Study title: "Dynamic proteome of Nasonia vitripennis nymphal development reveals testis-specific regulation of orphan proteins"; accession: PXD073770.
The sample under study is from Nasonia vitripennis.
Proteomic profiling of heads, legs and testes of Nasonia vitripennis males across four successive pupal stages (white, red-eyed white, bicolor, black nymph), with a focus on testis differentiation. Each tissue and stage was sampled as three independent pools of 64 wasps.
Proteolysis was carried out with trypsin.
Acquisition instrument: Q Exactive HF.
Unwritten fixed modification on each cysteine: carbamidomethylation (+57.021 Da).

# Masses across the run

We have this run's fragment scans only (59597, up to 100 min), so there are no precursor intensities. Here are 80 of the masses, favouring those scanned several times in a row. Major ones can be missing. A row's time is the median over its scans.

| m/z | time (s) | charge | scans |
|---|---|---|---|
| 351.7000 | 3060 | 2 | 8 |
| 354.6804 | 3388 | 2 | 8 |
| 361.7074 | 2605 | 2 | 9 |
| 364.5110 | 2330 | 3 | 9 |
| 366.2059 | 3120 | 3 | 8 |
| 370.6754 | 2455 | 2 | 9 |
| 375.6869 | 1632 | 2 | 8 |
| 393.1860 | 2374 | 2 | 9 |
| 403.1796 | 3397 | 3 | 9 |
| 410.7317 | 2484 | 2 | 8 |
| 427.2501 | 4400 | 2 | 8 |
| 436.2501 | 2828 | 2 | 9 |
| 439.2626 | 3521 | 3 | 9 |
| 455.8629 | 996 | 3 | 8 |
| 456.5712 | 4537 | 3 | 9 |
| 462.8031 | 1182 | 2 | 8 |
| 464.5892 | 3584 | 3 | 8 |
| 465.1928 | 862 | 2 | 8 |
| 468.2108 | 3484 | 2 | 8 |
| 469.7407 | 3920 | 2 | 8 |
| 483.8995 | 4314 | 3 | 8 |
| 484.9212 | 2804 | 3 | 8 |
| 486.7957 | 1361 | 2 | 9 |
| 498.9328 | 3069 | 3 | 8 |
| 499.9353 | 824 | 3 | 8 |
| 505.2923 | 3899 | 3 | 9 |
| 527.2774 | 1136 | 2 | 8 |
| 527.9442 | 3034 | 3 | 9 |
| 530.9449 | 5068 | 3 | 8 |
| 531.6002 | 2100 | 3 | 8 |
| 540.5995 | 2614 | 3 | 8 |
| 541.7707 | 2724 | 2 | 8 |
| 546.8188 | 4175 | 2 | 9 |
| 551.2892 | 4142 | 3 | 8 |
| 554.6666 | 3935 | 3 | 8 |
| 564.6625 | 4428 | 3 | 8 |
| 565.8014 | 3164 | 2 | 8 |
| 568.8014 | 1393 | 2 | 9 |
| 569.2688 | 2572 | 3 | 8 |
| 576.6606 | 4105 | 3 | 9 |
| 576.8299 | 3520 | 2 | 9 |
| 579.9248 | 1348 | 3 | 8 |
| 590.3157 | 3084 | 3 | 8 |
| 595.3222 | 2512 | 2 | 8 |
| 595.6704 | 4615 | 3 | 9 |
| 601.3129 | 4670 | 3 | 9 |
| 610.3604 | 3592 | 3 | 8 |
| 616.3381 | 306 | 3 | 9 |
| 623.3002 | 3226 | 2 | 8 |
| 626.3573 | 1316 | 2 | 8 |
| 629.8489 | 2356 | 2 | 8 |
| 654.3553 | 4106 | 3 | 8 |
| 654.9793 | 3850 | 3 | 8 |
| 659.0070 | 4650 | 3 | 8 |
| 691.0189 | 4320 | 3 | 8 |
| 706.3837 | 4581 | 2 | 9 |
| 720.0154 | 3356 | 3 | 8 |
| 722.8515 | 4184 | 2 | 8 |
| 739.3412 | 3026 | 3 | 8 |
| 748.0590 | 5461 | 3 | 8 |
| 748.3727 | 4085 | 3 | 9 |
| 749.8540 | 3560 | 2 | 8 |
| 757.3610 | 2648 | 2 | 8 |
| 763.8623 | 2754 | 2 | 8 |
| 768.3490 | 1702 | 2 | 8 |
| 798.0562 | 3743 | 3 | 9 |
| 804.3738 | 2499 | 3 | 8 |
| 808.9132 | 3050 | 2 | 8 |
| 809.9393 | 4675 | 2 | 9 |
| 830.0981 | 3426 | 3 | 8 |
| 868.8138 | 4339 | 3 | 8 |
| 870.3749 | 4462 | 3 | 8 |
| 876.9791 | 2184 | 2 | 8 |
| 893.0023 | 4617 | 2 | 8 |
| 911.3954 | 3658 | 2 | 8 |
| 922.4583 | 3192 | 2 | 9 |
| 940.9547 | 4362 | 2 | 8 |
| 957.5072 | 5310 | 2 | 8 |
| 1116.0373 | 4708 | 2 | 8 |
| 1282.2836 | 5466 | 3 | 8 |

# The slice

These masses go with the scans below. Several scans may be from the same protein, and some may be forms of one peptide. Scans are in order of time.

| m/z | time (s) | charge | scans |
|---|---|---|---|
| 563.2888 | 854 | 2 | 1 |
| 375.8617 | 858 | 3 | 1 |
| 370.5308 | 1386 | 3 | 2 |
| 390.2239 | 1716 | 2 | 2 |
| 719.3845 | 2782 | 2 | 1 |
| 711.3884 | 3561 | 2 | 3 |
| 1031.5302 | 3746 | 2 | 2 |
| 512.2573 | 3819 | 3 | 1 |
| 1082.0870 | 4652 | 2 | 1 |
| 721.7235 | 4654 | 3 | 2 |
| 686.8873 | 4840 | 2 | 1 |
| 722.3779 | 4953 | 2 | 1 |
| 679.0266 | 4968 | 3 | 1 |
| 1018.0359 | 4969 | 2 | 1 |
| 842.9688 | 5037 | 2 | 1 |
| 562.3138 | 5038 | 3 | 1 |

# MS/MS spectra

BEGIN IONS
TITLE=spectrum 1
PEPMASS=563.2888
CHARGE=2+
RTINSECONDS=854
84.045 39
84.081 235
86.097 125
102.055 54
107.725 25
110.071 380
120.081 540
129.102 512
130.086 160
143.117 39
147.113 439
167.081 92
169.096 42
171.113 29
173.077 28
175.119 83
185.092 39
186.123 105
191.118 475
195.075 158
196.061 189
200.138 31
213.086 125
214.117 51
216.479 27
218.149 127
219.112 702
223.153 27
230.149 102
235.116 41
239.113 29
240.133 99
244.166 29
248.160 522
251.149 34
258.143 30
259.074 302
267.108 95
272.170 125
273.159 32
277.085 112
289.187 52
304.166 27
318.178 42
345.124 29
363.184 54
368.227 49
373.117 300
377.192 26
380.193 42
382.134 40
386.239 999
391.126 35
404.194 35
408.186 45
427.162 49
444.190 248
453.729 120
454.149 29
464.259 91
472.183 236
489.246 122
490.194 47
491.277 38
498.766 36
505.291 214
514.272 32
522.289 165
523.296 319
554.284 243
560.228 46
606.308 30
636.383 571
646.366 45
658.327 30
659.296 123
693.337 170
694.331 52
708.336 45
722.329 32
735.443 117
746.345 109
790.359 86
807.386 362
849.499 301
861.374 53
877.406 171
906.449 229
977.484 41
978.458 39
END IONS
What each peak is:
| m/z | ion |
|---|---|
| 147.113 | y1 +K |
| 218.149 | y2 +A |
| 289.187 | y3 +A |
| 386.239 | y4 +P |
| 523.296 | y5 +H |
| 636.383 | y6 +I |
| 735.443 | y7 +V |
| 368.227 | y7(2+) |
| 849.499 | y8 +N |
| 498.766 | y9(2+) +M[Oxidation] |
| 277.085 | b2 +EM[Oxidation] |
| 391.126 | b3 +N |
| 490.194 | b4 +V |
| 129.102 | y1-H2O |
| 130.086 | y1-NH3 |
| 200.138 | y2-H2O |
| 213.086 | b2-CH4SO |
| 259.074 | b2-H2O |
| 373.117 | b3-H2O |
| 472.183 | b4-H2O |
| 722.329 | b6-H2O |
| 102.055 | a1 |
| 554.284 | parent-H2O(2+) |
| 240.133 | int(PAA) |
| 377.192 | int(HPAA) |
| 464.259 | int(NVIH) |
| 84.045 | Imm-E-H2O |
| 84.081 | Imm-K-NH3 |
| 86.097 | Imm-L/I |
| 110.071 | Imm-H |
Peptide: EM[Oxidation]NVIHPAAK
Confidence in the match: secure
Alternatives: none close
Source protein: T-complex protein 1 subunit delta (100118805, A0A7M7G3I7)
Further peaks fit a co-eluting peptide: FAVNSDKDTK/2 at m/z 562.78, with b2 219.112, y2 248.160, b3 318.178, y3 363.184, y5 606.308, y6 693.337, y7 807.386, b8 877.406, y8 906.449, y9 977.484

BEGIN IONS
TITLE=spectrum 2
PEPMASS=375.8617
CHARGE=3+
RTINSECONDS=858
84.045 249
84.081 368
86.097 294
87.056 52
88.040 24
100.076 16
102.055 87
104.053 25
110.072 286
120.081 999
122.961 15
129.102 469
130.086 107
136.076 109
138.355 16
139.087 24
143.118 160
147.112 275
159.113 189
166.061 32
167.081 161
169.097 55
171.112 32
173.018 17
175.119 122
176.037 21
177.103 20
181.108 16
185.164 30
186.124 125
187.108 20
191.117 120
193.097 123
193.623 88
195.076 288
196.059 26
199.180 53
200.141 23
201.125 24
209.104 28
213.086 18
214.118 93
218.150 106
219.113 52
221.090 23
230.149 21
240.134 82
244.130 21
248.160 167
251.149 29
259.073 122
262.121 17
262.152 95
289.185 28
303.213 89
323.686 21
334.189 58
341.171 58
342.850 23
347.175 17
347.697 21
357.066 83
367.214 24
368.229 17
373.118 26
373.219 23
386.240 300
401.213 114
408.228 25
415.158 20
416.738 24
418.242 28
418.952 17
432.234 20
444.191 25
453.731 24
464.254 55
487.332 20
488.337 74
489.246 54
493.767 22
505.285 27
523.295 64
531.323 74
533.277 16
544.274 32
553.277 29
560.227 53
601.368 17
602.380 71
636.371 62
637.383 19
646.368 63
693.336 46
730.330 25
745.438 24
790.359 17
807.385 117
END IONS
Same neutral mass as scan 1, at another charge and at about the same time. Recurring here: scan 1's y1, y2, y3, y4, y5, y6 and y7(2+).
What each peak is:
| m/z | ion |
|---|---|
| 147.112 | y1 +K |
| 218.150 | y2 +A |
| 289.185 | y3 +A |
| 386.240 | y4 +P |
| 193.623 | y4(2+) |
| 523.295 | y5 +H |
| 262.152 | y5(2+) |
| 636.371 | y6 +I |
| 368.229 | y7(2+) +V |
| 129.102 | y1-H2O |
| 130.086 | y1-NH3 |
| 200.141 | y2-H2O |
| 201.125 | y2-NH3 |
| 416.738 | y8-NH3(2+) |
| 213.086 | b2-CH4SO |
| 259.073 | b2-H2O |
| 373.118 | b3-H2O |
| 102.055 | a1 |
| 240.134 | int(PAA) |
| 84.045 | Imm-E-H2O |
| 84.081 | Imm-K-NH3 |
| 86.097 | Imm-L/I |
| 87.056 | Imm-N |
| 104.053 | Imm-M |
| 110.072 | Imm-H |
Peptide: EM[Oxidation]NVIHPAAK
Confidence in the match: secure
Alternatives: none close
Source protein: T-complex protein 1 subunit delta (100118805, A0A7M7G3I7)

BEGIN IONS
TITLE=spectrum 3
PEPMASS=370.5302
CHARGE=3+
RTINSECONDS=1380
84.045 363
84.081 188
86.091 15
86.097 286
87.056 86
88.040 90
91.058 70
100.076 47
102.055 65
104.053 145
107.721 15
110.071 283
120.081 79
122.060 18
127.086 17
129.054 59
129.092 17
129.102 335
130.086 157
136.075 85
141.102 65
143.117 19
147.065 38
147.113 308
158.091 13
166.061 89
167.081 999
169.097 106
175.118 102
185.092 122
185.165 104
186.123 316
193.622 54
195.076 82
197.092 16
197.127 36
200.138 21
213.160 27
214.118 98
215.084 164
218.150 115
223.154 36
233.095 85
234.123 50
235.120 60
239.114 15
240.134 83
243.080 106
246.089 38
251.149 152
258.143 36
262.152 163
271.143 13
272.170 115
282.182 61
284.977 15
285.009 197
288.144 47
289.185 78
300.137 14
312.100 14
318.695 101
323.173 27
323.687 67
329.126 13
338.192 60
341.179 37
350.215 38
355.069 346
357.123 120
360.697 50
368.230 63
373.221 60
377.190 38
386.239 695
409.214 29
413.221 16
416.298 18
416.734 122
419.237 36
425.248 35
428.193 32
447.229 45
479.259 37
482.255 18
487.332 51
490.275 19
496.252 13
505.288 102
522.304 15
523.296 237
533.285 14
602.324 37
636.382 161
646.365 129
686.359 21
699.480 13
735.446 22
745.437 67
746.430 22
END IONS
Against scan 1, the neutral mass is about 15.99 Da lighter. Shared peaks include scan 1's y1, y2, y3, y4, y5, y6, y7 and y7(2+).
What each peak is:
| m/z | ion |
|---|---|
| 147.113 | y1 +K |
| 218.150 | y2 +A |
| 289.185 | y3 +A |
| 386.239 | y4 +P |
| 193.622 | y4(2+) |
| 523.296 | y5 +H |
| 262.152 | y5(2+) |
| 636.382 | y6 +I |
| 318.695 | y6(2+) |
| 735.446 | y7 +V |
| 368.230 | y7(2+) |
| 425.248 | y8(2+) +N |
| 129.102 | y1-H2O |
| 130.086 | y1-NH3 |
| 200.138 | y2-H2O |
| 416.734 | y8-NH3(2+) |
| 482.255 | y9-NH3(2+) |
| 243.080 | b2-H2O |
| 357.123 | b3-H2O |
| 102.055 | a1 |
| 233.095 | a2 |
| 240.134 | int(PAA) |
| 350.215 | int(VIH) |
| 377.190 | int(HPAA) |
| 419.237 | int(IHPA) |
| 84.045 | Imm-E-H2O |
| 84.081 | Imm-K-NH3 |
| 86.097 | Imm-L/I |
| 87.056 | Imm-N |
| 104.053 | Imm-M |
| 110.071 | Imm-H |
Peptide: EMNVIHPAAK
Confidence in the match: secure
Alternatives: none close
Source protein: T-complex protein 1 subunit delta (100118805, A0A7M7G3I7)
Further peaks fit a co-eluting peptide: THAVIVALKR/3 at m/z 369.90, with y1 175.118, b2 239.114, b4 409.214, y3 416.298, y4 487.332, b5 522.304

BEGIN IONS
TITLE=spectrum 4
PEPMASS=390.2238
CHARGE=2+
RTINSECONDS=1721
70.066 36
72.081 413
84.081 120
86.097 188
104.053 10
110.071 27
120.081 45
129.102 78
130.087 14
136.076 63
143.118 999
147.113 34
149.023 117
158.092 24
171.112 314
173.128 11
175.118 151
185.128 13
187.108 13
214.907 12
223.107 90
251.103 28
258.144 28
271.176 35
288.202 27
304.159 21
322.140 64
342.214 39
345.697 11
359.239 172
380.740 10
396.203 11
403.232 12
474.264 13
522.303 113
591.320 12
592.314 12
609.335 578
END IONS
What each peak is:
| m/z | ion |
|---|---|
| 175.118 | y1 +R |
| 288.202 | y2 +I |
| 359.239 | y3 +A |
| 522.303 | y4 +Y |
| 609.335 | y5 +S |
| 171.112 | b2 +AV |
| 258.144 | b3 +S |
| 158.092 | y1-NH3 |
| 271.176 | y2-NH3 |
| 342.214 | y3-NH3 |
| 591.320 | y5-H2O |
| 345.697 | y6-H2O(2+) |
| 143.118 | a2 |
| 185.128 | int(AI) |
| 187.108 | int(VS) |
| 223.107 | int(SY-CO) |
| 251.103 | int(SY) |
| 322.140 | int(SYA) |
| 72.081 | Imm-V |
| 86.097 | Imm-L/I |
| 136.076 | Imm-Y |
Peptide: AVSYAIR
Confidence in the match: secure
Alternatives: none close
Source protein: T-complex protein 1 subunit delta (100118805, A0A7M7G3I7)

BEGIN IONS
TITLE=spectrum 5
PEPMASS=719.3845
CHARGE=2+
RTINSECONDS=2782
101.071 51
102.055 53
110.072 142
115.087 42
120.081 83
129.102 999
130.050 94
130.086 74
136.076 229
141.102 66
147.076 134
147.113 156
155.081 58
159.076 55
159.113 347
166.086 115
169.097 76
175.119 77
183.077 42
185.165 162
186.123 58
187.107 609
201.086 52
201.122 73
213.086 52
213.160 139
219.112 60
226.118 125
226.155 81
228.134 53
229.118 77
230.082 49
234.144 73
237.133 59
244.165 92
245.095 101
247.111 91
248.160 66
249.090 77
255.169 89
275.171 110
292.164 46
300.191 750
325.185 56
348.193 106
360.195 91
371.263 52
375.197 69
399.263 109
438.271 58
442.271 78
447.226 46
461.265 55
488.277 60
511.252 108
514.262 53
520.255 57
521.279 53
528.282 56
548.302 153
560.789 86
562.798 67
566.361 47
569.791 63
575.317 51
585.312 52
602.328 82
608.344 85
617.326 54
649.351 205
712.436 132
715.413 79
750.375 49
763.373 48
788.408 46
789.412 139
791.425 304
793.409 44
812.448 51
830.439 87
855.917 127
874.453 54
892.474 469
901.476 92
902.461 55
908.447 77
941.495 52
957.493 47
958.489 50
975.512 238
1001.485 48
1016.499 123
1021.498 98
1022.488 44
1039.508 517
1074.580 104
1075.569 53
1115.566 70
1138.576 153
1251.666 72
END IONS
What each peak is:
| m/z | ion |
|---|---|
| 147.113 | y1 +K |
| 234.144 | y2 +S |
| 548.302 | y5 +SLN |
| 649.351 | y6 +T |
| 791.425 | y8 +AA |
| 892.474 | y9 +T |
| 1039.508 | y10 +M[Oxidation] |
| 520.255 | y10(2+) |
| 1138.576 | y11 +V |
| 569.791 | y11(2+) |
| 1251.666 | y12 +L |
| 187.107 | b2 +SV |
| 300.191 | b3 +L |
| 399.263 | b4 +V |
| 789.412 | b8 |
| 129.102 | y1-H2O |
| 130.086 | y1-NH3 |
| 874.453 | y9-H2O |
| 975.512 | y10-CH4SO |
| 1021.498 | y10-H2O |
| 1022.488 | y10-NH3 |
| 511.252 | y10-H2O(2+) |
| 1074.580 | y11-CH4SO |
| 560.789 | y11-H2O(2+) |
| 617.326 | y12-H2O(2+) |
| 169.097 | b2-H2O |
| 528.282 | b5-H2O |
| 159.113 | a2 |
| 371.263 | a4 |
| 185.165 | int(VL-CO) |
| 201.122 | int(SL) |
| 213.160 | int(VL) |
| 228.134 | int(LN) |
| 247.111 | int(VM[Oxidation]) |
| 249.090 | int(M[Oxidation]T) |
| 360.195 | int(LVM[Oxidation]) |
Peptide: SVLVM[Oxidation]TAATSLNSK
Confidence in the match: secure
Alternatives: none close
Source protein: T-complex protein 1 subunit delta (100118805, A0A7M7G3I7)

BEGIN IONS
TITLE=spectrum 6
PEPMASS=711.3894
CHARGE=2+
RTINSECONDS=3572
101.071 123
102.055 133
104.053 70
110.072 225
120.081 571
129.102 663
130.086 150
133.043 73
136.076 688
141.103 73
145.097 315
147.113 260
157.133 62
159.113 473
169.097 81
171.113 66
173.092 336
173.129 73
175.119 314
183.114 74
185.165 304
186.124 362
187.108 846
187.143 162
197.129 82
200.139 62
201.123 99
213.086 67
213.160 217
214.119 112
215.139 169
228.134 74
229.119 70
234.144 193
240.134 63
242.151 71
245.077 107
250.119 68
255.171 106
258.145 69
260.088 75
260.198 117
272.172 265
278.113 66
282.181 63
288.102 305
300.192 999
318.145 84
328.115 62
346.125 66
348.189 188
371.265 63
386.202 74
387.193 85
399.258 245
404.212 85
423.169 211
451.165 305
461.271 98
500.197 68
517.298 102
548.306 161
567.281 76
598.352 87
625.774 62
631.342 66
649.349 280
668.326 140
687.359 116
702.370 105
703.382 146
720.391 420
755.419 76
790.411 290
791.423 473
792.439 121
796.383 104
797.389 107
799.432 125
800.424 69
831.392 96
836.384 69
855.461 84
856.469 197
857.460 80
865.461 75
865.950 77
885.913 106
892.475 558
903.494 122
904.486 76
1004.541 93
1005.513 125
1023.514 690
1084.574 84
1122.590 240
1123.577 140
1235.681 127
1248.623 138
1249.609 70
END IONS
Compared with scan 5, this peptide measures about 15.99 Da lighter. The peaks in common include scan 5's b3, b4, y1, y2, y5, y6, y8 and y9. Moved by the same mass: scan 5's y10 to 1023.514, y11 to 1122.590, y12 to 1235.681.
What each peak is:
| m/z | ion |
|---|---|
| 147.113 | y1 +K |
| 234.144 | y2 +S |
| 348.189 | y3 +N |
| 461.271 | y4 +L |
| 548.306 | y5 +S |
| 649.349 | y6 +T |
| 720.391 | y7 +A |
| 791.423 | y8 +A |
| 892.475 | y9 +T |
| 1023.514 | y10 +M |
| 1122.590 | y11 +V |
| 1235.681 | y12 +L |
| 187.108 | b2 +SV |
| 300.192 | b3 +L |
| 399.258 | b4 +V |
| 631.342 | b6 +MT |
| 129.102 | y1-H2O |
| 130.086 | y1-NH3 |
| 1005.513 | y10-H2O |
| 169.097 | b2-H2O |
| 282.181 | b3-H2O |
| 755.419 | b8-H2O |
| 856.469 | b9-H2O |
| 159.113 | a2 |
| 371.265 | a4 |
| 702.370 | parent-H2O(2+) |
| 104.053 | Imm-M |
Peptide: SVLVMTAATSLNSK
Confidence in the match: secure
Alternatives: none close
Source protein: T-complex protein 1 subunit delta (100118805, A0A7M7G3I7)

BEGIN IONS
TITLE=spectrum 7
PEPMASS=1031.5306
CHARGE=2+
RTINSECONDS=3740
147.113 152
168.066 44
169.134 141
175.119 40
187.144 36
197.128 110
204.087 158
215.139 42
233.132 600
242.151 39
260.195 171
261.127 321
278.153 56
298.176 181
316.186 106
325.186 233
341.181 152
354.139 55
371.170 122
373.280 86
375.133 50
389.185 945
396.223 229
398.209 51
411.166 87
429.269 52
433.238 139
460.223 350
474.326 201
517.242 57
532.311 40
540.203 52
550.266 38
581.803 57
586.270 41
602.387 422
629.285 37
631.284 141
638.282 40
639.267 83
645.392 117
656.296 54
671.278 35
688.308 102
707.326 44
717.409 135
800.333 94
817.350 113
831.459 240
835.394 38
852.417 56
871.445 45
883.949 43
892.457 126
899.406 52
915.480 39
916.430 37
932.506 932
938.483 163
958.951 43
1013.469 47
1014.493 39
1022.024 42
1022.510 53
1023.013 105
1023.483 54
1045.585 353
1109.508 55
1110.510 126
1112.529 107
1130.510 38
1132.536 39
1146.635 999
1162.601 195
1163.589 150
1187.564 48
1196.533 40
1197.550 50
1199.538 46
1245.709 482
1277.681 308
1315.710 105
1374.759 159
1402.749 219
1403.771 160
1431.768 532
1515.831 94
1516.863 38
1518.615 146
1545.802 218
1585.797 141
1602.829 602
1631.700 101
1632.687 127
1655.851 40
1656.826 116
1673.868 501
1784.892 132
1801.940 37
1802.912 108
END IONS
What each peak is:
| m/z | ion |
|---|---|
| 147.113 | y1 +K |
| 260.195 | y2 +L |
| 373.280 | y3 +I |
| 474.326 | y4 +T |
| 602.387 | y6 +GA |
| 717.409 | y7 +D |
| 831.459 | y8 +N |
| 932.506 | y9 +T |
| 1045.585 | y10 +I |
| 1146.635 | y11 +T |
| 1245.709 | y12 +V |
| 1374.759 | y13 +E |
| 1431.768 | y14 +G |
| 1545.802 | y15 +N |
| 1602.829 | y16 +G |
| 1673.868 | y17 +A |
| 1801.940 | y18 +Q |
| 261.127 | b2 +M[Oxidation]I |
| 389.185 | b3 +Q |
| 460.223 | b4 +A |
| 517.242 | b5 +G |
| 631.284 | b6 +N |
| 688.308 | b7 +G |
| 817.350 | b8 +E |
| 916.430 | b9 +V |
| 915.480 | y9-NH3 |
| 1585.797 | y16-NH3 |
| 1655.851 | y17-H2O |
| 1656.826 | y17-NH3 |
| 1784.892 | y18-NH3 |
| 892.457 | y18-H2O(2+) |
| 197.128 | b2-CH4SO |
| 325.186 | b3-CH4SO |
| 371.170 | b3-H2O |
| 396.223 | b4-CH4SO |
| 671.278 | b7-NH3 |
| 800.333 | b8-NH3 |
| 852.417 | b9-CH4SO |
| 1112.529 | b11-H2O |
| 233.132 | a2 |
| 1022.510 | parent-H2O(2+) |
| 1023.013 | parent-NH3(2+) |
| 187.144 | int(TI-CO) |
| 215.139 | int(TI) |
| 242.151 | int(IQ) |
| 298.176 | int(TIT-H2O) |
| 316.186 | int(TIT) |
Peptide: M[Oxidation]IQAGNGEVTITNDGATILK
Confidence in the match: secure
Alternatives: none close
Source protein: T-complex protein 1 subunit delta (100118805, A0A7M7G3I7)

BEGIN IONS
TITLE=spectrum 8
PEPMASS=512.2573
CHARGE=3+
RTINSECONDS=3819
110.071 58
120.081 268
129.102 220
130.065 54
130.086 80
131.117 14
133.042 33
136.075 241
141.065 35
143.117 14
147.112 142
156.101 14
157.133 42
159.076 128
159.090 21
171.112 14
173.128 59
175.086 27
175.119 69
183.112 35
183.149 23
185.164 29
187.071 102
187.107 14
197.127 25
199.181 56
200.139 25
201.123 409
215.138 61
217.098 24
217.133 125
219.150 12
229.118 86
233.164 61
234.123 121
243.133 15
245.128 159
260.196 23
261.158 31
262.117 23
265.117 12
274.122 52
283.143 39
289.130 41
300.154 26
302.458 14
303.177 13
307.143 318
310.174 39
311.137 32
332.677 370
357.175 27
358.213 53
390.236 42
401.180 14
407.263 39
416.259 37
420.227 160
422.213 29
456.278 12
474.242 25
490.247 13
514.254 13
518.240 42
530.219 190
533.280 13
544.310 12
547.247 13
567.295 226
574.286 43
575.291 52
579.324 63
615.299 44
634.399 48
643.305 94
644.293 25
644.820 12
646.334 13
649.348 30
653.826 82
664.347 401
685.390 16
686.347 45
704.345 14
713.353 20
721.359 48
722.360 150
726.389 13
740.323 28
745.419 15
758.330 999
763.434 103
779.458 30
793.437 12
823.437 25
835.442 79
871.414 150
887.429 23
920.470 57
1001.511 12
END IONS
What each peak is:
| m/z | ion |
|---|---|
| 147.112 | y1 +K |
| 307.143 | y2 +C |
| 420.227 | y3 +I |
| 567.295 | y4 +F |
| 664.347 | y5 +P |
| 332.677 | y5(2+) |
| 653.826 | y10(2+) |
| 229.118 | b2 +DI |
| 643.305 | b5 +ERE |
| 758.330 | b6 +D |
| 871.414 | b7 +I |
| 129.102 | y1-H2O |
| 130.086 | y1-NH3 |
| 289.130 | y2-H2O |
| 644.820 | y10-H2O(2+) |
| 740.323 | b6-H2O |
| 201.123 | a2 |
| 215.138 | int(IE-CO) |
| 217.133 | int(PF-CO) |
| 233.164 | int(FI-CO) |
| 243.133 | int(IE) |
| 245.128 | int(PF) |
| 261.158 | int(FI) |
| 274.122 | int(IC) |
| 358.213 | int(IPF) |
| 401.180 | int(RED) |
| 518.240 | int(PFIC) |
| 530.219 | int(ERED) |
| 120.081 | Imm-F |
| 133.042 | Imm-C(cam) |
Peptide: DIEREDIPFICK
Confidence in the match: secure
Alternatives: none close
Source protein: T-complex protein 1 subunit delta (100118805, A0A7M7G3I7)

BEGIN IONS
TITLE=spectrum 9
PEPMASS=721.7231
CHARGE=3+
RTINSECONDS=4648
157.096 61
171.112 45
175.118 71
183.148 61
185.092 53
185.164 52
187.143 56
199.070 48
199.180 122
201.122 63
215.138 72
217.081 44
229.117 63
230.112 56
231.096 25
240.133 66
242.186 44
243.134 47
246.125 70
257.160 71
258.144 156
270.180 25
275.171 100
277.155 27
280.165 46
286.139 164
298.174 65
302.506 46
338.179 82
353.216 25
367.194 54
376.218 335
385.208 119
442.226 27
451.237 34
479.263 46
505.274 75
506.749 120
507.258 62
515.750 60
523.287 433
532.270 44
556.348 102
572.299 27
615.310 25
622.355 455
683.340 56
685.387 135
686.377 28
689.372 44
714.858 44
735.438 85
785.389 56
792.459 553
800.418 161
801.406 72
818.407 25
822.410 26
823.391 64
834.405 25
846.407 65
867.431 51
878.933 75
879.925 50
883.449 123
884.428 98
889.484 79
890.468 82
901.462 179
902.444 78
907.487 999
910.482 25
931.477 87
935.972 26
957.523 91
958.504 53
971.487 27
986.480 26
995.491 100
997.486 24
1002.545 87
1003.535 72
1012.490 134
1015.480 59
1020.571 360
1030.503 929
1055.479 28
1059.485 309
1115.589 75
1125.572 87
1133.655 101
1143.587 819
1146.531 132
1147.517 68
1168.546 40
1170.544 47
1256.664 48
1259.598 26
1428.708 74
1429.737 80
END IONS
What each peak is:
| m/z | ion |
|---|---|
| 275.171 | y2 +QK |
| 376.218 | y3 +T |
| 523.287 | y4 +F |
| 622.355 | y5 +V |
| 735.438 | y6 +I |
| 792.459 | y7 +G |
| 907.487 | y8 +D |
| 1020.571 | y9 +I |
| 1133.655 | y10 +L |
| 242.186 | b2 +KL |
| 556.348 | b6 |
| 685.387 | b7 +E |
| 800.418 | b8 +D |
| 901.462 | b9 +T |
| 451.237 | b9(2+) |
| 1030.503 | b10 +E |
| 515.750 | b10(2+) |
| 1143.587 | b11 +L |
| 572.299 | b11(2+) |
| 1256.664 | b12 +I |
| 1428.708 | b14 +DG |
| 714.858 | b14(2+) |
| 257.160 | y2-H2O |
| 258.144 | y2-NH3 |
| 505.274 | y4-H2O |
| 889.484 | y8-H2O |
| 890.468 | y8-NH3 |
| 1003.535 | y9-NH3 |
| 883.449 | b9-H2O |
| 884.428 | b9-NH3 |
| 442.226 | b9-H2O(2+) |
| 1012.490 | b10-H2O |
| 506.749 | b10-H2O(2+) |
| 1125.572 | b11-H2O |
| 1115.589 | a11 |
| 171.112 | int(LG) |
| 199.070 | int(DT-H2O) |
| 201.122 | int(TV) |
| 215.138 | int(EL-CO) |
| 217.081 | int(DT) |
| 229.117 | int(VE) |
| 230.112 | int(TQ) |
| 231.096 | int(TE) |
| 243.134 | int(EL) |
| 270.180 | int(GIV) |
| 286.139 | int(IDG) |
Peptide: KLGGTVEDTELIDGIVFTQK
Confidence in the match: secure
Alternatives: none close
Source protein: T-complex protein 1 subunit delta (100118805, A0A7M7G3I7)
Further peaks fit a co-eluting peptide: SPLSPFSFQDYR/2 at m/z 722.35, with y1 175.118, b2 185.092, b3 298.174, y2 338.179, b4 385.208, y8 1059.485, y10 1259.598

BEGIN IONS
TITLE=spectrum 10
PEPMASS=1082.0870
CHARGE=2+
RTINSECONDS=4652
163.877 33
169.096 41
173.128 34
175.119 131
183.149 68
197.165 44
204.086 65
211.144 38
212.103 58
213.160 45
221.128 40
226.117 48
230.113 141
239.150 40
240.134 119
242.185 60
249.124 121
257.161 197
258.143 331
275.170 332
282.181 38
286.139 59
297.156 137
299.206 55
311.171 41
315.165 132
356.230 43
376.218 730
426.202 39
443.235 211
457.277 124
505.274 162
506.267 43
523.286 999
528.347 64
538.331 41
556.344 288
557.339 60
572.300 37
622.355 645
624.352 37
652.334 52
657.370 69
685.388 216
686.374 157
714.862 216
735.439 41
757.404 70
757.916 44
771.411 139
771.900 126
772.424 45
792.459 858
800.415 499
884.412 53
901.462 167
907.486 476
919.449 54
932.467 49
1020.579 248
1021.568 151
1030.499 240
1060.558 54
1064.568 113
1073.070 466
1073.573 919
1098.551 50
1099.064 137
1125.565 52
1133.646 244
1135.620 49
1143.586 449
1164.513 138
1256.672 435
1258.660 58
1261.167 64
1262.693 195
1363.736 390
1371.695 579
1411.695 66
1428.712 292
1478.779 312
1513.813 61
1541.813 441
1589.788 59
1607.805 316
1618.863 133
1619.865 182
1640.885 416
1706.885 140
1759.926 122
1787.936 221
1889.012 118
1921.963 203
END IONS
The same neutral mass as scan 9, at another charge and at about the same time. The peaks in common include scan 9's y3, y4, y5, y6, y7, y8, y9 and y10.
What each peak is:
| m/z | ion |
|---|---|
| 275.170 | y2 +QK |
| 376.218 | y3 +T |
| 523.286 | y4 +F |
| 622.355 | y5 +V |
| 735.439 | y6 +I |
| 792.459 | y7 +G |
| 907.486 | y8 +D |
| 1020.579 | y9 +I |
| 1133.646 | y10 +L |
| 1262.693 | y11 +E |
| 1363.736 | y12 +T |
| 1478.779 | y13 +D |
| 1607.805 | y14 +E |
| 1706.885 | y15 +V |
| 1921.963 | y18 +GGT |
| 242.185 | b2 +KL |
| 299.206 | b3 +G |
| 356.230 | b4 +G |
| 457.277 | b5 +T |
| 556.344 | b6 +V |
| 685.388 | b7 +E |
| 800.415 | b8 +D |
| 901.462 | b9 +T |
| 1030.499 | b10 +E |
| 1143.586 | b11 +L |
| 572.300 | b11(2+) |
| 1256.672 | b12 +I |
| 1371.695 | b13 +D |
| 1428.712 | b14 +G |
| 714.862 | b14(2+) |
| 1541.813 | b15 +I |
| 771.411 | b15(2+) |
| 1640.885 | b16 +V |
| 1787.936 | b17 +F |
| 1889.012 | b18 +T |
| 257.161 | y2-H2O |
| 258.143 | y2-NH3 |
| 505.274 | y4-H2O |
| 506.267 | y4-NH3 |
| 1589.788 | y14-H2O |
| 282.181 | b3-NH3 |
| 538.331 | b6-H2O |
| 1125.565 | b11-H2O |
| 1411.695 | b14-NH3 |
| 528.347 | a6 |
| 1513.813 | a15 |
| 1073.070 | parent-H2O(2+) |
| 1073.573 | parent-NH3(2+) |
| 212.103 | int(TQ-H2O) |
| 213.160 | int(IV) |
| 221.128 | int(FT-CO) |
| 230.113 | int(TQ) |
| 249.124 | int(FT) |
| 286.139 | int(IDG) |
| 315.165 | int(GGTV) |
Peptide: KLGGTVEDTELIDGIVFTQK
Confidence in the match: probable
Alternatives: none close
Source protein: T-complex protein 1 subunit delta (100118805, A0A7M7G3I7)

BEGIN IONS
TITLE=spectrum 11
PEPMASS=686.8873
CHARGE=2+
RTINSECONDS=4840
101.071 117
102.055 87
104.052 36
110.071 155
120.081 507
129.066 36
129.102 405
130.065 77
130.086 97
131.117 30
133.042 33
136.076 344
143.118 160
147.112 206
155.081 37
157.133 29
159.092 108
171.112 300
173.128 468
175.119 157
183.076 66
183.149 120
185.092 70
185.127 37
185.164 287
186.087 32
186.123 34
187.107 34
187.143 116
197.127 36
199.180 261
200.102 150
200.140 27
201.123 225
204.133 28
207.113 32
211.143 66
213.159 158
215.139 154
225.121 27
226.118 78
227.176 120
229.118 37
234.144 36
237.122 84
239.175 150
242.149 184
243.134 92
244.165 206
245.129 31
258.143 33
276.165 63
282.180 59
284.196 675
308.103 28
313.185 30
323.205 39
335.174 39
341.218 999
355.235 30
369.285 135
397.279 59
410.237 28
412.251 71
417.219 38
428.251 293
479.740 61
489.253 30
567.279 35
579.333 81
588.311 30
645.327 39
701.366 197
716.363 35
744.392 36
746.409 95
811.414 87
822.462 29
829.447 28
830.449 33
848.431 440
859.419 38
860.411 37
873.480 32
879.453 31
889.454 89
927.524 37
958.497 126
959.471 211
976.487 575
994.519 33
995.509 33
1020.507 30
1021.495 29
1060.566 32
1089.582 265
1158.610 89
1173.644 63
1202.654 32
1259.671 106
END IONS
What each peak is:
| m/z | ion |
|---|---|
| 147.112 | y1 +K |
| 244.165 | y2 +P |
| 341.218 | y3 +P |
| 428.251 | y4 +S |
| 701.366 | y6 +CI |
| 848.431 | y7 +F |
| 976.487 | y8 +Q |
| 1089.582 | y9 +I |
| 1202.654 | y10 +L |
| 1259.671 | y11 +G |
| 171.112 | b2 +IG |
| 284.196 | b3 +L |
| 397.279 | b4 +I |
| 129.102 | y1-H2O |
| 130.086 | y1-NH3 |
| 323.205 | y3-H2O |
| 410.237 | y4-H2O |
| 959.471 | y8-NH3 |
| 479.740 | y8-H2O(2+) |
| 143.118 | a2 |
| 369.285 | a4 |
| 173.128 | int(IS-CO) |
| 185.092 | int(SP) |
| 199.180 | int(LI-CO) |
| 201.123 | int(IS) |
| 227.176 | int(LI) |
| 242.149 | int(IQ) |
| 308.103 | int(FC) |
| 355.235 | int(LIQ) |
| 412.251 | int(GLIQ) |
| 101.071 | Imm-Q |
| 120.081 | Imm-F |
| 133.042 | Imm-C(cam) |
Peptide: IGLIQFCISPPK
Confidence in the match: secure
Alternatives: none close
Source protein: T-complex protein 1 subunit delta (100118805, A0A7M7G3I7)

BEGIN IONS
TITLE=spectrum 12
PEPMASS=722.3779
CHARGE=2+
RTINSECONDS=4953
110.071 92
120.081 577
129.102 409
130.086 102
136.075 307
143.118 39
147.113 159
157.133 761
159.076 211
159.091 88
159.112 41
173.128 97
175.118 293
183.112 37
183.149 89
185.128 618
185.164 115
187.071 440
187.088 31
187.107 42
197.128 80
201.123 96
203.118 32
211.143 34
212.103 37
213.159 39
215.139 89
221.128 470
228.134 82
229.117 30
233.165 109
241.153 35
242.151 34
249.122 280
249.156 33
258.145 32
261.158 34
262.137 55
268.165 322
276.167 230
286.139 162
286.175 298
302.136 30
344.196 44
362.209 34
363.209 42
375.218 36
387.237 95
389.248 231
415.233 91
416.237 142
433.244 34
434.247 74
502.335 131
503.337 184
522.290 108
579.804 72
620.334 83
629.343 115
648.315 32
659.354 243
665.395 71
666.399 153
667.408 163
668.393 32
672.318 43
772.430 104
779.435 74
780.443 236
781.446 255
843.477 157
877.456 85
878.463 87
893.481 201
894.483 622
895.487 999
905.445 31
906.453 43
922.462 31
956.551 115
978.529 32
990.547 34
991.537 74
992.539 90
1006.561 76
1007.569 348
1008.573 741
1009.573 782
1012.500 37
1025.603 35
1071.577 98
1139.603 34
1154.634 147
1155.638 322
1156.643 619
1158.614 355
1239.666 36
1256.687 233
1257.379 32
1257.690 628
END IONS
What each peak is:
| m/z | ion |
|---|---|
| 147.113 | y1 +K |
| 262.137 | y2 +D |
| 375.218 | y3 +L |
| 522.290 | y4 +F |
| 659.354 | y5 +H |
| 772.430 | y6 +I |
| 843.477 | y7 +A |
| 956.551 | y8 +L |
| 1071.577 | y9 +D |
| 1158.614 | y10 +S |
| 579.804 | y10(2+) |
| 1257.690 | y11 +V |
| 629.343 | y11(2+) |
| 187.071 | b2 +DA |
| 286.139 | b3 +V |
| 672.318 | b7 |
| 922.462 | b9 +IH |
| 129.102 | y1-H2O |
| 130.086 | y1-NH3 |
| 1239.666 | y11-H2O |
| 620.334 | y11-H2O(2+) |
| 159.076 | a2 |
| 258.145 | a3 |
| 302.136 | int(VSD) |
| 110.071 | Imm-H |
| 120.081 | Imm-F |
Peptide: DAVSDLAIHFLDK
Confidence in the match: secure
Alternatives: none close
Source protein: T-complex protein 1 subunit delta (100118805, A0A7M7G3I7)

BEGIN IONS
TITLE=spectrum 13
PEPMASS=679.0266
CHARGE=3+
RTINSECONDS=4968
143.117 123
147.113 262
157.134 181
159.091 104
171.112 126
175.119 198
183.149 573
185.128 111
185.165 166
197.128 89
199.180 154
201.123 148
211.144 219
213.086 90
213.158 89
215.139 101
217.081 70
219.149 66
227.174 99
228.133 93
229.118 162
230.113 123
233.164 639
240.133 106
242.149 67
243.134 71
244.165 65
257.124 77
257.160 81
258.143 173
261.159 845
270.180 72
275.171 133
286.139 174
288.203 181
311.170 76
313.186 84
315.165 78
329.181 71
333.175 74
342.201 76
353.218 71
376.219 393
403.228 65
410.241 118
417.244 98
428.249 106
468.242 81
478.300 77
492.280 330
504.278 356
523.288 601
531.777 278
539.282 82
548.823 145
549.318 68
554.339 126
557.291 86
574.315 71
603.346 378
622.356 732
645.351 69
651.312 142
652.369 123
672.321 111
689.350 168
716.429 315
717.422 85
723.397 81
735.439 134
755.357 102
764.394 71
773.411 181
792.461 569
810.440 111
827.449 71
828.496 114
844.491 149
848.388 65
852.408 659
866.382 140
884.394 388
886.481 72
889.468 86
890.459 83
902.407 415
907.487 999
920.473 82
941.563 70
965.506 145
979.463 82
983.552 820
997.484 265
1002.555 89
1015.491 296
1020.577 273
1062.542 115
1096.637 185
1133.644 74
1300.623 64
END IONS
Compared with scan 9, this peptide measures about 128.09 Da lighter. Shared peaks include scan 9's y3, y4, y5, y6, y7, y8, y9 and y10. Shifted by that mass: that scan's b6 to 428.249 (b5 here), b7 to 557.291 (b6 here), b8 to 672.321 (b7 here), b10 to 902.407 (b9 here), b11 to 1015.491 (b10 here).
What each peak is:
| m/z | ion |
|---|---|
| 147.113 | y1 +K |
| 275.171 | y2 +Q |
| 376.219 | y3 +T |
| 523.288 | y4 +F |
| 622.356 | y5 +V |
| 735.439 | y6 +I |
| 792.461 | y7 +G |
| 907.487 | y8 +D |
| 1020.577 | y9 +I |
| 1133.644 | y10 +L |
| 171.112 | b2 +LG |
| 228.133 | b3 +G |
| 329.181 | b4 +T |
| 428.249 | b5 +V |
| 557.291 | b6 +E |
| 672.321 | b7 +D |
| 902.407 | b9 +TE |
| 1015.491 | b10 +L |
| 1300.623 | b13 +IDG |
| 257.160 | y2-H2O |
| 258.143 | y2-NH3 |
| 717.422 | y6-H2O |
| 889.468 | y8-H2O |
| 890.459 | y8-NH3 |
| 1002.555 | y9-H2O |
| 311.170 | b4-H2O |
| 410.241 | b5-H2O |
| 539.282 | b6-H2O |
| 755.357 | b8-H2O |
| 884.394 | b9-H2O |
| 997.484 | b10-H2O |
| 143.117 | a2 |
| 270.180 | int(GIV) |
| 286.139 | int(IDG) |
| 315.165 | int(GGTV) |
| 342.201 | int(LID) |
Peptide: LGGTVEDTELIDGIVFTQK
Confidence in the match: secure
Alternatives: none close
Source protein: T-complex protein 1 subunit delta (100118805, A0A7M7G3I7)

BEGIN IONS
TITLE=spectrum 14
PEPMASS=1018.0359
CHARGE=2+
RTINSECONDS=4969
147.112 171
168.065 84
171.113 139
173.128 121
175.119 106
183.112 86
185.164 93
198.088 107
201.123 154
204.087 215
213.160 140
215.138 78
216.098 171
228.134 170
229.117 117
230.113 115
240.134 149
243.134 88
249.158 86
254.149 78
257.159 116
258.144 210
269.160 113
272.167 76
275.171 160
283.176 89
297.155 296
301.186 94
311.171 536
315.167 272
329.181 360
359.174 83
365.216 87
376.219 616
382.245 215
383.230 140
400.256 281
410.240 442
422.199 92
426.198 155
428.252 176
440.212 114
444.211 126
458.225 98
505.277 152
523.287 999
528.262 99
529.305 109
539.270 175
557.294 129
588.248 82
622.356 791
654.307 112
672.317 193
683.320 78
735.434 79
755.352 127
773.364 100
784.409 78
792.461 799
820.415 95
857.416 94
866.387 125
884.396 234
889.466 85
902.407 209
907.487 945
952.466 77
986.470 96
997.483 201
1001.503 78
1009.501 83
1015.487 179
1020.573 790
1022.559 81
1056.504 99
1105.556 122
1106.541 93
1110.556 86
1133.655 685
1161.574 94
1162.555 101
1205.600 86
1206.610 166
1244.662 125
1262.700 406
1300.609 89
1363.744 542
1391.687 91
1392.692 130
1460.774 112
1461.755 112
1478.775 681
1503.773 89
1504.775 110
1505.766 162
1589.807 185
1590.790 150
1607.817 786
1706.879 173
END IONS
Same neutral mass as scan 13, in a different charge state and at about the same time. Shared peaks include that scan's y3, y4, y5, y6, y7, y8, y9 and y10.
What each peak is:
| m/z | ion |
|---|---|
| 147.112 | y1 +K |
| 275.171 | y2 +Q |
| 376.219 | y3 +T |
| 523.287 | y4 +F |
| 622.356 | y5 +V |
| 735.434 | y6 +I |
| 792.461 | y7 +G |
| 907.487 | y8 +D |
| 1020.573 | y9 +I |
| 1133.655 | y10 +L |
| 1262.700 | y11 +E |
| 1363.744 | y12 +T |
| 1478.775 | y13 +D |
| 1607.817 | y14 +E |
| 1706.879 | y15 +V |
| 171.113 | b2 +LG |
| 228.134 | b3 +G |
| 329.181 | b4 +T |
| 428.252 | b5 +V |
| 557.294 | b6 +E |
| 672.317 | b7 +D |
| 773.364 | b8 +T |
| 902.407 | b9 +E |
| 1015.487 | b10 +L |
| 257.159 | y2-H2O |
| 258.144 | y2-NH3 |
| 505.277 | y4-H2O |
| 1460.774 | y13-H2O |
| 1461.755 | y13-NH3 |
| 1589.807 | y14-H2O |
| 1590.790 | y14-NH3 |
| 311.171 | b4-H2O |
| 410.240 | b5-H2O |
| 654.307 | b7-H2O |
| 755.352 | b8-H2O |
| 884.396 | b9-H2O |
| 997.483 | b10-H2O |
| 1110.556 | b11-H2O |
| 301.186 | a4 |
| 400.256 | a5 |
| 173.128 | int(TV-CO) |
| 183.112 | int(TV-H2O) |
| 185.164 | int(IV-CO) |
| 198.088 | int(GGT-H2O) |
| 201.123 | int(TV) |
| 213.160 | int(IV) |
| 215.138 | int(EL-CO) |
| 216.098 | int(GGT) |
| 229.117 | int(VE) |
| 230.113 | int(TQ) |
| 243.134 | int(EL) |
| 315.167 | int(GGTV) |
Peptide: LGGTVEDTELIDGIVFTQK
Confidence in the match: secure
Alternatives: none close
Source protein: T-complex protein 1 subunit delta (100118805, A0A7M7G3I7)

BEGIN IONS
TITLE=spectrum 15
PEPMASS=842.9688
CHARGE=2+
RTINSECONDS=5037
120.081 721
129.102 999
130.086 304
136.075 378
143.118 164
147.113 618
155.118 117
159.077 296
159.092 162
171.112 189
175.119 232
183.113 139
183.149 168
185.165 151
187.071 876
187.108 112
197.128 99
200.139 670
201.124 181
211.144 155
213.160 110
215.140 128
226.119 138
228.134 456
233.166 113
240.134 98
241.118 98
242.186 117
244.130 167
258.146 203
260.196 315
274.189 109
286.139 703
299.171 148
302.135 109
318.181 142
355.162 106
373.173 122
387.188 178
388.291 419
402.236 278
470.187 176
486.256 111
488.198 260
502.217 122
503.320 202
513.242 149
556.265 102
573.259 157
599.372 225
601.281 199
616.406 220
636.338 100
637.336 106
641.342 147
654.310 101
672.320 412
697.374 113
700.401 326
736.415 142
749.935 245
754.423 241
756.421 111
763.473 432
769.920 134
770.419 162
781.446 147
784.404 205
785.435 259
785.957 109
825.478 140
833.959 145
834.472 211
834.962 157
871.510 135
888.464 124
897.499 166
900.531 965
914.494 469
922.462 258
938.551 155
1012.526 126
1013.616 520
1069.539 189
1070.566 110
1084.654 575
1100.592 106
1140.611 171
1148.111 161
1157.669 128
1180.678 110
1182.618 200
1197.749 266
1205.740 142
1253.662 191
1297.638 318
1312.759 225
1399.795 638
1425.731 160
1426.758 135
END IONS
Against scan 12, this peptide measures about 241.18 Da heavier. Shared peaks include that scan's b2, b3, b7, b9 and y1. Moved by the same mass: that scan's y2 to 503.320 (y4 here), y3 to 616.406 (y5 here), y4 to 763.473 (y6 here), y5 to 900.531 (y7 here), y6 to 1013.616 (y8 here).
What each peak is:
| m/z | ion |
|---|---|
| 147.113 | y1 +K |
| 260.196 | y2 +I |
| 388.291 | y3 +K |
| 503.320 | y4 +D |
| 616.406 | y5 +L |
| 763.473 | y6 +F |
| 900.531 | y7 +H |
| 1013.616 | y8 +I |
| 1084.654 | y9 +A |
| 1197.749 | y10 +L |
| 599.372 | y10(2+) |
| 1312.759 | y11 +D |
| 1399.795 | y12 +S |
| 700.401 | y12(2+) |
| 749.935 | y13(2+) +V |
| 187.071 | b2 +DA |
| 286.139 | b3 +V |
| 373.173 | b4 +S |
| 488.198 | b5 +D |
| 601.281 | b6 +L |
| 672.320 | b7 +A |
| 922.462 | b9 +IH |
| 1069.539 | b10 +F |
| 1182.618 | b11 +L |
| 1297.638 | b12 +D |
| 1425.731 | b13 +K |
| 769.920 | b14(2+) +I |
| 129.102 | y1-H2O |
| 130.086 | y1-NH3 |
| 242.186 | y2-H2O |
| 355.162 | b4-H2O |
| 470.187 | b5-H2O |
| 654.310 | b7-H2O |
| 159.077 | a2 |
| 258.146 | a3 |
| 833.959 | parent-H2O(2+) |
| 143.118 | int(AV-CO) |
| 171.112 | int(AV) |
| 187.108 | int(VS) |
| 244.130 | int(DK) |
| 302.135 | int(VSD) |
| 387.188 | int(SDLA) |
| 513.242 | int(HFLD) |
| 120.081 | Imm-F |
| 770.419 | b14(2+) M+1 |
Peptide: DAVSDLAIHFLDKIK
Confidence in the match: secure
Alternatives: none close
Source protein: T-complex protein 1 subunit delta (100118805, A0A7M7G3I7)

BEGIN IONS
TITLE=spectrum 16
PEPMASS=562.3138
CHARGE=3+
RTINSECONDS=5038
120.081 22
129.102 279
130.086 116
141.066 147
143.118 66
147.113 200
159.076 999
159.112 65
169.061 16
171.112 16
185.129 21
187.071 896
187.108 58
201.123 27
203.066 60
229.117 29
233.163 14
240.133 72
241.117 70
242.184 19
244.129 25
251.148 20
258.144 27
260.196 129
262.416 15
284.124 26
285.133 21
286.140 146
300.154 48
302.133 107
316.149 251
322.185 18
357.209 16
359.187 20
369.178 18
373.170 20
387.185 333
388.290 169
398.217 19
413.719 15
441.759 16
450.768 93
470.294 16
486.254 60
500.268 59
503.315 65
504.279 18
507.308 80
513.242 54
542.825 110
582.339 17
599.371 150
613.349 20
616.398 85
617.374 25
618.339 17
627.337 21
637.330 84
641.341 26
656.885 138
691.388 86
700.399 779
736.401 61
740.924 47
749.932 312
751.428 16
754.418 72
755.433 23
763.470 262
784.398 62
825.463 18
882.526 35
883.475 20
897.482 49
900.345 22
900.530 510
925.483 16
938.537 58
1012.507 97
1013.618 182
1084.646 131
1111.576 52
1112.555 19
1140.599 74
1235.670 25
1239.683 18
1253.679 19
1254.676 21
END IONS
Same neutral mass as scan 15, at another charge and at about the same time. The peaks in common include that scan's y5, y6, y7, y8, y9, y10(2+), y12(2+) and y13(2+).
What each peak is:
| m/z | ion |
|---|---|
| 147.113 | y1 +K |
| 260.196 | y2 +I |
| 388.290 | y3 +K |
| 503.315 | y4 +D |
| 616.398 | y5 +L |
| 763.470 | y6 +F |
| 900.530 | y7 +H |
| 450.768 | y7(2+) |
| 1013.618 | y8 +I |
| 507.308 | y8(2+) |
| 1084.646 | y9 +A |
| 542.825 | y9(2+) |
| 599.371 | y10(2+) +L |
| 656.885 | y11(2+) +D |
| 700.399 | y12(2+) +S |
| 749.932 | y13(2+) +V |
| 187.071 | b2 +DA |
| 286.140 | b3 +V |
| 373.170 | b4 +S |
| 129.102 | y1-H2O |
| 130.086 | y1-NH3 |
| 242.184 | y2-H2O |
| 882.526 | y7-H2O |
| 441.759 | y7-H2O(2+) |
| 691.388 | y12-H2O(2+) |
| 740.924 | y13-H2O(2+) |
| 169.061 | b2-H2O |
| 159.076 | a2 |
| 258.144 | a3 |
| 143.118 | int(AV-CO) |
| 159.112 | int(VS-CO) |
| 171.112 | int(AV) |
| 185.129 | int(LA) |
| 187.108 | int(VS) |
| 201.123 | int(DL-CO) |
| 203.066 | int(SD) |
| 229.117 | int(DL) |
| 244.129 | int(DK) |
| 251.148 | int(IH) |
| 284.124 | int(VSD-H2O) |
| 285.133 | int(HF) |
| 300.154 | int(DLA) |
| 302.133 | int(VSD) |
| 316.149 | int(SDL) |
| 322.185 | int(AIH) |
| 387.185 | int(SDLA) |
| 398.217 | int(IHF) |
| 470.294 | int(LDKI) |
| 504.279 | int(FLDK) |
| 513.242 | int(HFLD) |
| 120.081 | Imm-F |
Peptide: DAVSDLAIHFLDKIK
Confidence in the match: secure
Alternatives: none close
Source protein: T-complex protein 1 subunit delta (100118805, A0A7M7G3I7)

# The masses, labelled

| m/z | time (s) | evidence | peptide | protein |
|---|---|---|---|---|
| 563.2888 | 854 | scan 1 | EM[Oxidation]NVIHPAAK | T-complex protein 1 subunit delta (A0A7M7G3I7) |
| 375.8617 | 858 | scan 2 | EM[Oxidation]NVIHPAAK | T-complex protein 1 subunit delta (A0A7M7G3I7) |
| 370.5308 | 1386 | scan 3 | EMNVIHPAAK | T-complex protein 1 subunit delta (A0A7M7G3I7) |
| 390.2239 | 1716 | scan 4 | AVSYAIR | T-complex protein 1 subunit delta (A0A7M7G3I7) |
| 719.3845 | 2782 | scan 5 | SVLVM[Oxidation]TAATSLNSK | T-complex protein 1 subunit delta (A0A7M7G3I7) |
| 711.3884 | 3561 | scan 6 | SVLVMTAATSLNSK | T-complex protein 1 subunit delta (A0A7M7G3I7) |
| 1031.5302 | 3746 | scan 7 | M[Oxidation]IQAGNGEVTITNDGATILK | T-complex protein 1 subunit delta (A0A7M7G3I7) |
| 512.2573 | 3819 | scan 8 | DIEREDIPFICK | T-complex protein 1 subunit delta (A0A7M7G3I7) |
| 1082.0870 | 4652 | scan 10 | KLGGTVEDTELIDGIVFTQK | T-complex protein 1 subunit delta (A0A7M7G3I7) |
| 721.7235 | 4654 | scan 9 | KLGGTVEDTELIDGIVFTQK | T-complex protein 1 subunit delta (A0A7M7G3I7) |
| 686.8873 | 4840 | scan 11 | IGLIQFCISPPK | T-complex protein 1 subunit delta (A0A7M7G3I7) |
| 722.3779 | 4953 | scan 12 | DAVSDLAIHFLDK | T-complex protein 1 subunit delta (A0A7M7G3I7) |
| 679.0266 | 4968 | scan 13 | LGGTVEDTELIDGIVFTQK | T-complex protein 1 subunit delta (A0A7M7G3I7) |
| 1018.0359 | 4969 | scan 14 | LGGTVEDTELIDGIVFTQK | T-complex protein 1 subunit delta (A0A7M7G3I7) |
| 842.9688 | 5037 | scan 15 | DAVSDLAIHFLDKIK | T-complex protein 1 subunit delta (A0A7M7G3I7) |
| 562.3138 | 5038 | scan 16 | DAVSDLAIHFLDKIK | T-complex protein 1 subunit delta (A0A7M7G3I7) |

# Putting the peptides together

- Scans 1, 2, 3, 4, 5, 6, 7, 8, 9, 10, 11, 12, 13, 14, 15 and 16: 10 peptides of T-complex protein 1 subunit delta (100118805, A0A7M7G3I7). These scans cover residues 33-39, 50-79, 151-164, 203-222, 237-248, 298-312 and 318-329 of its 530 residues.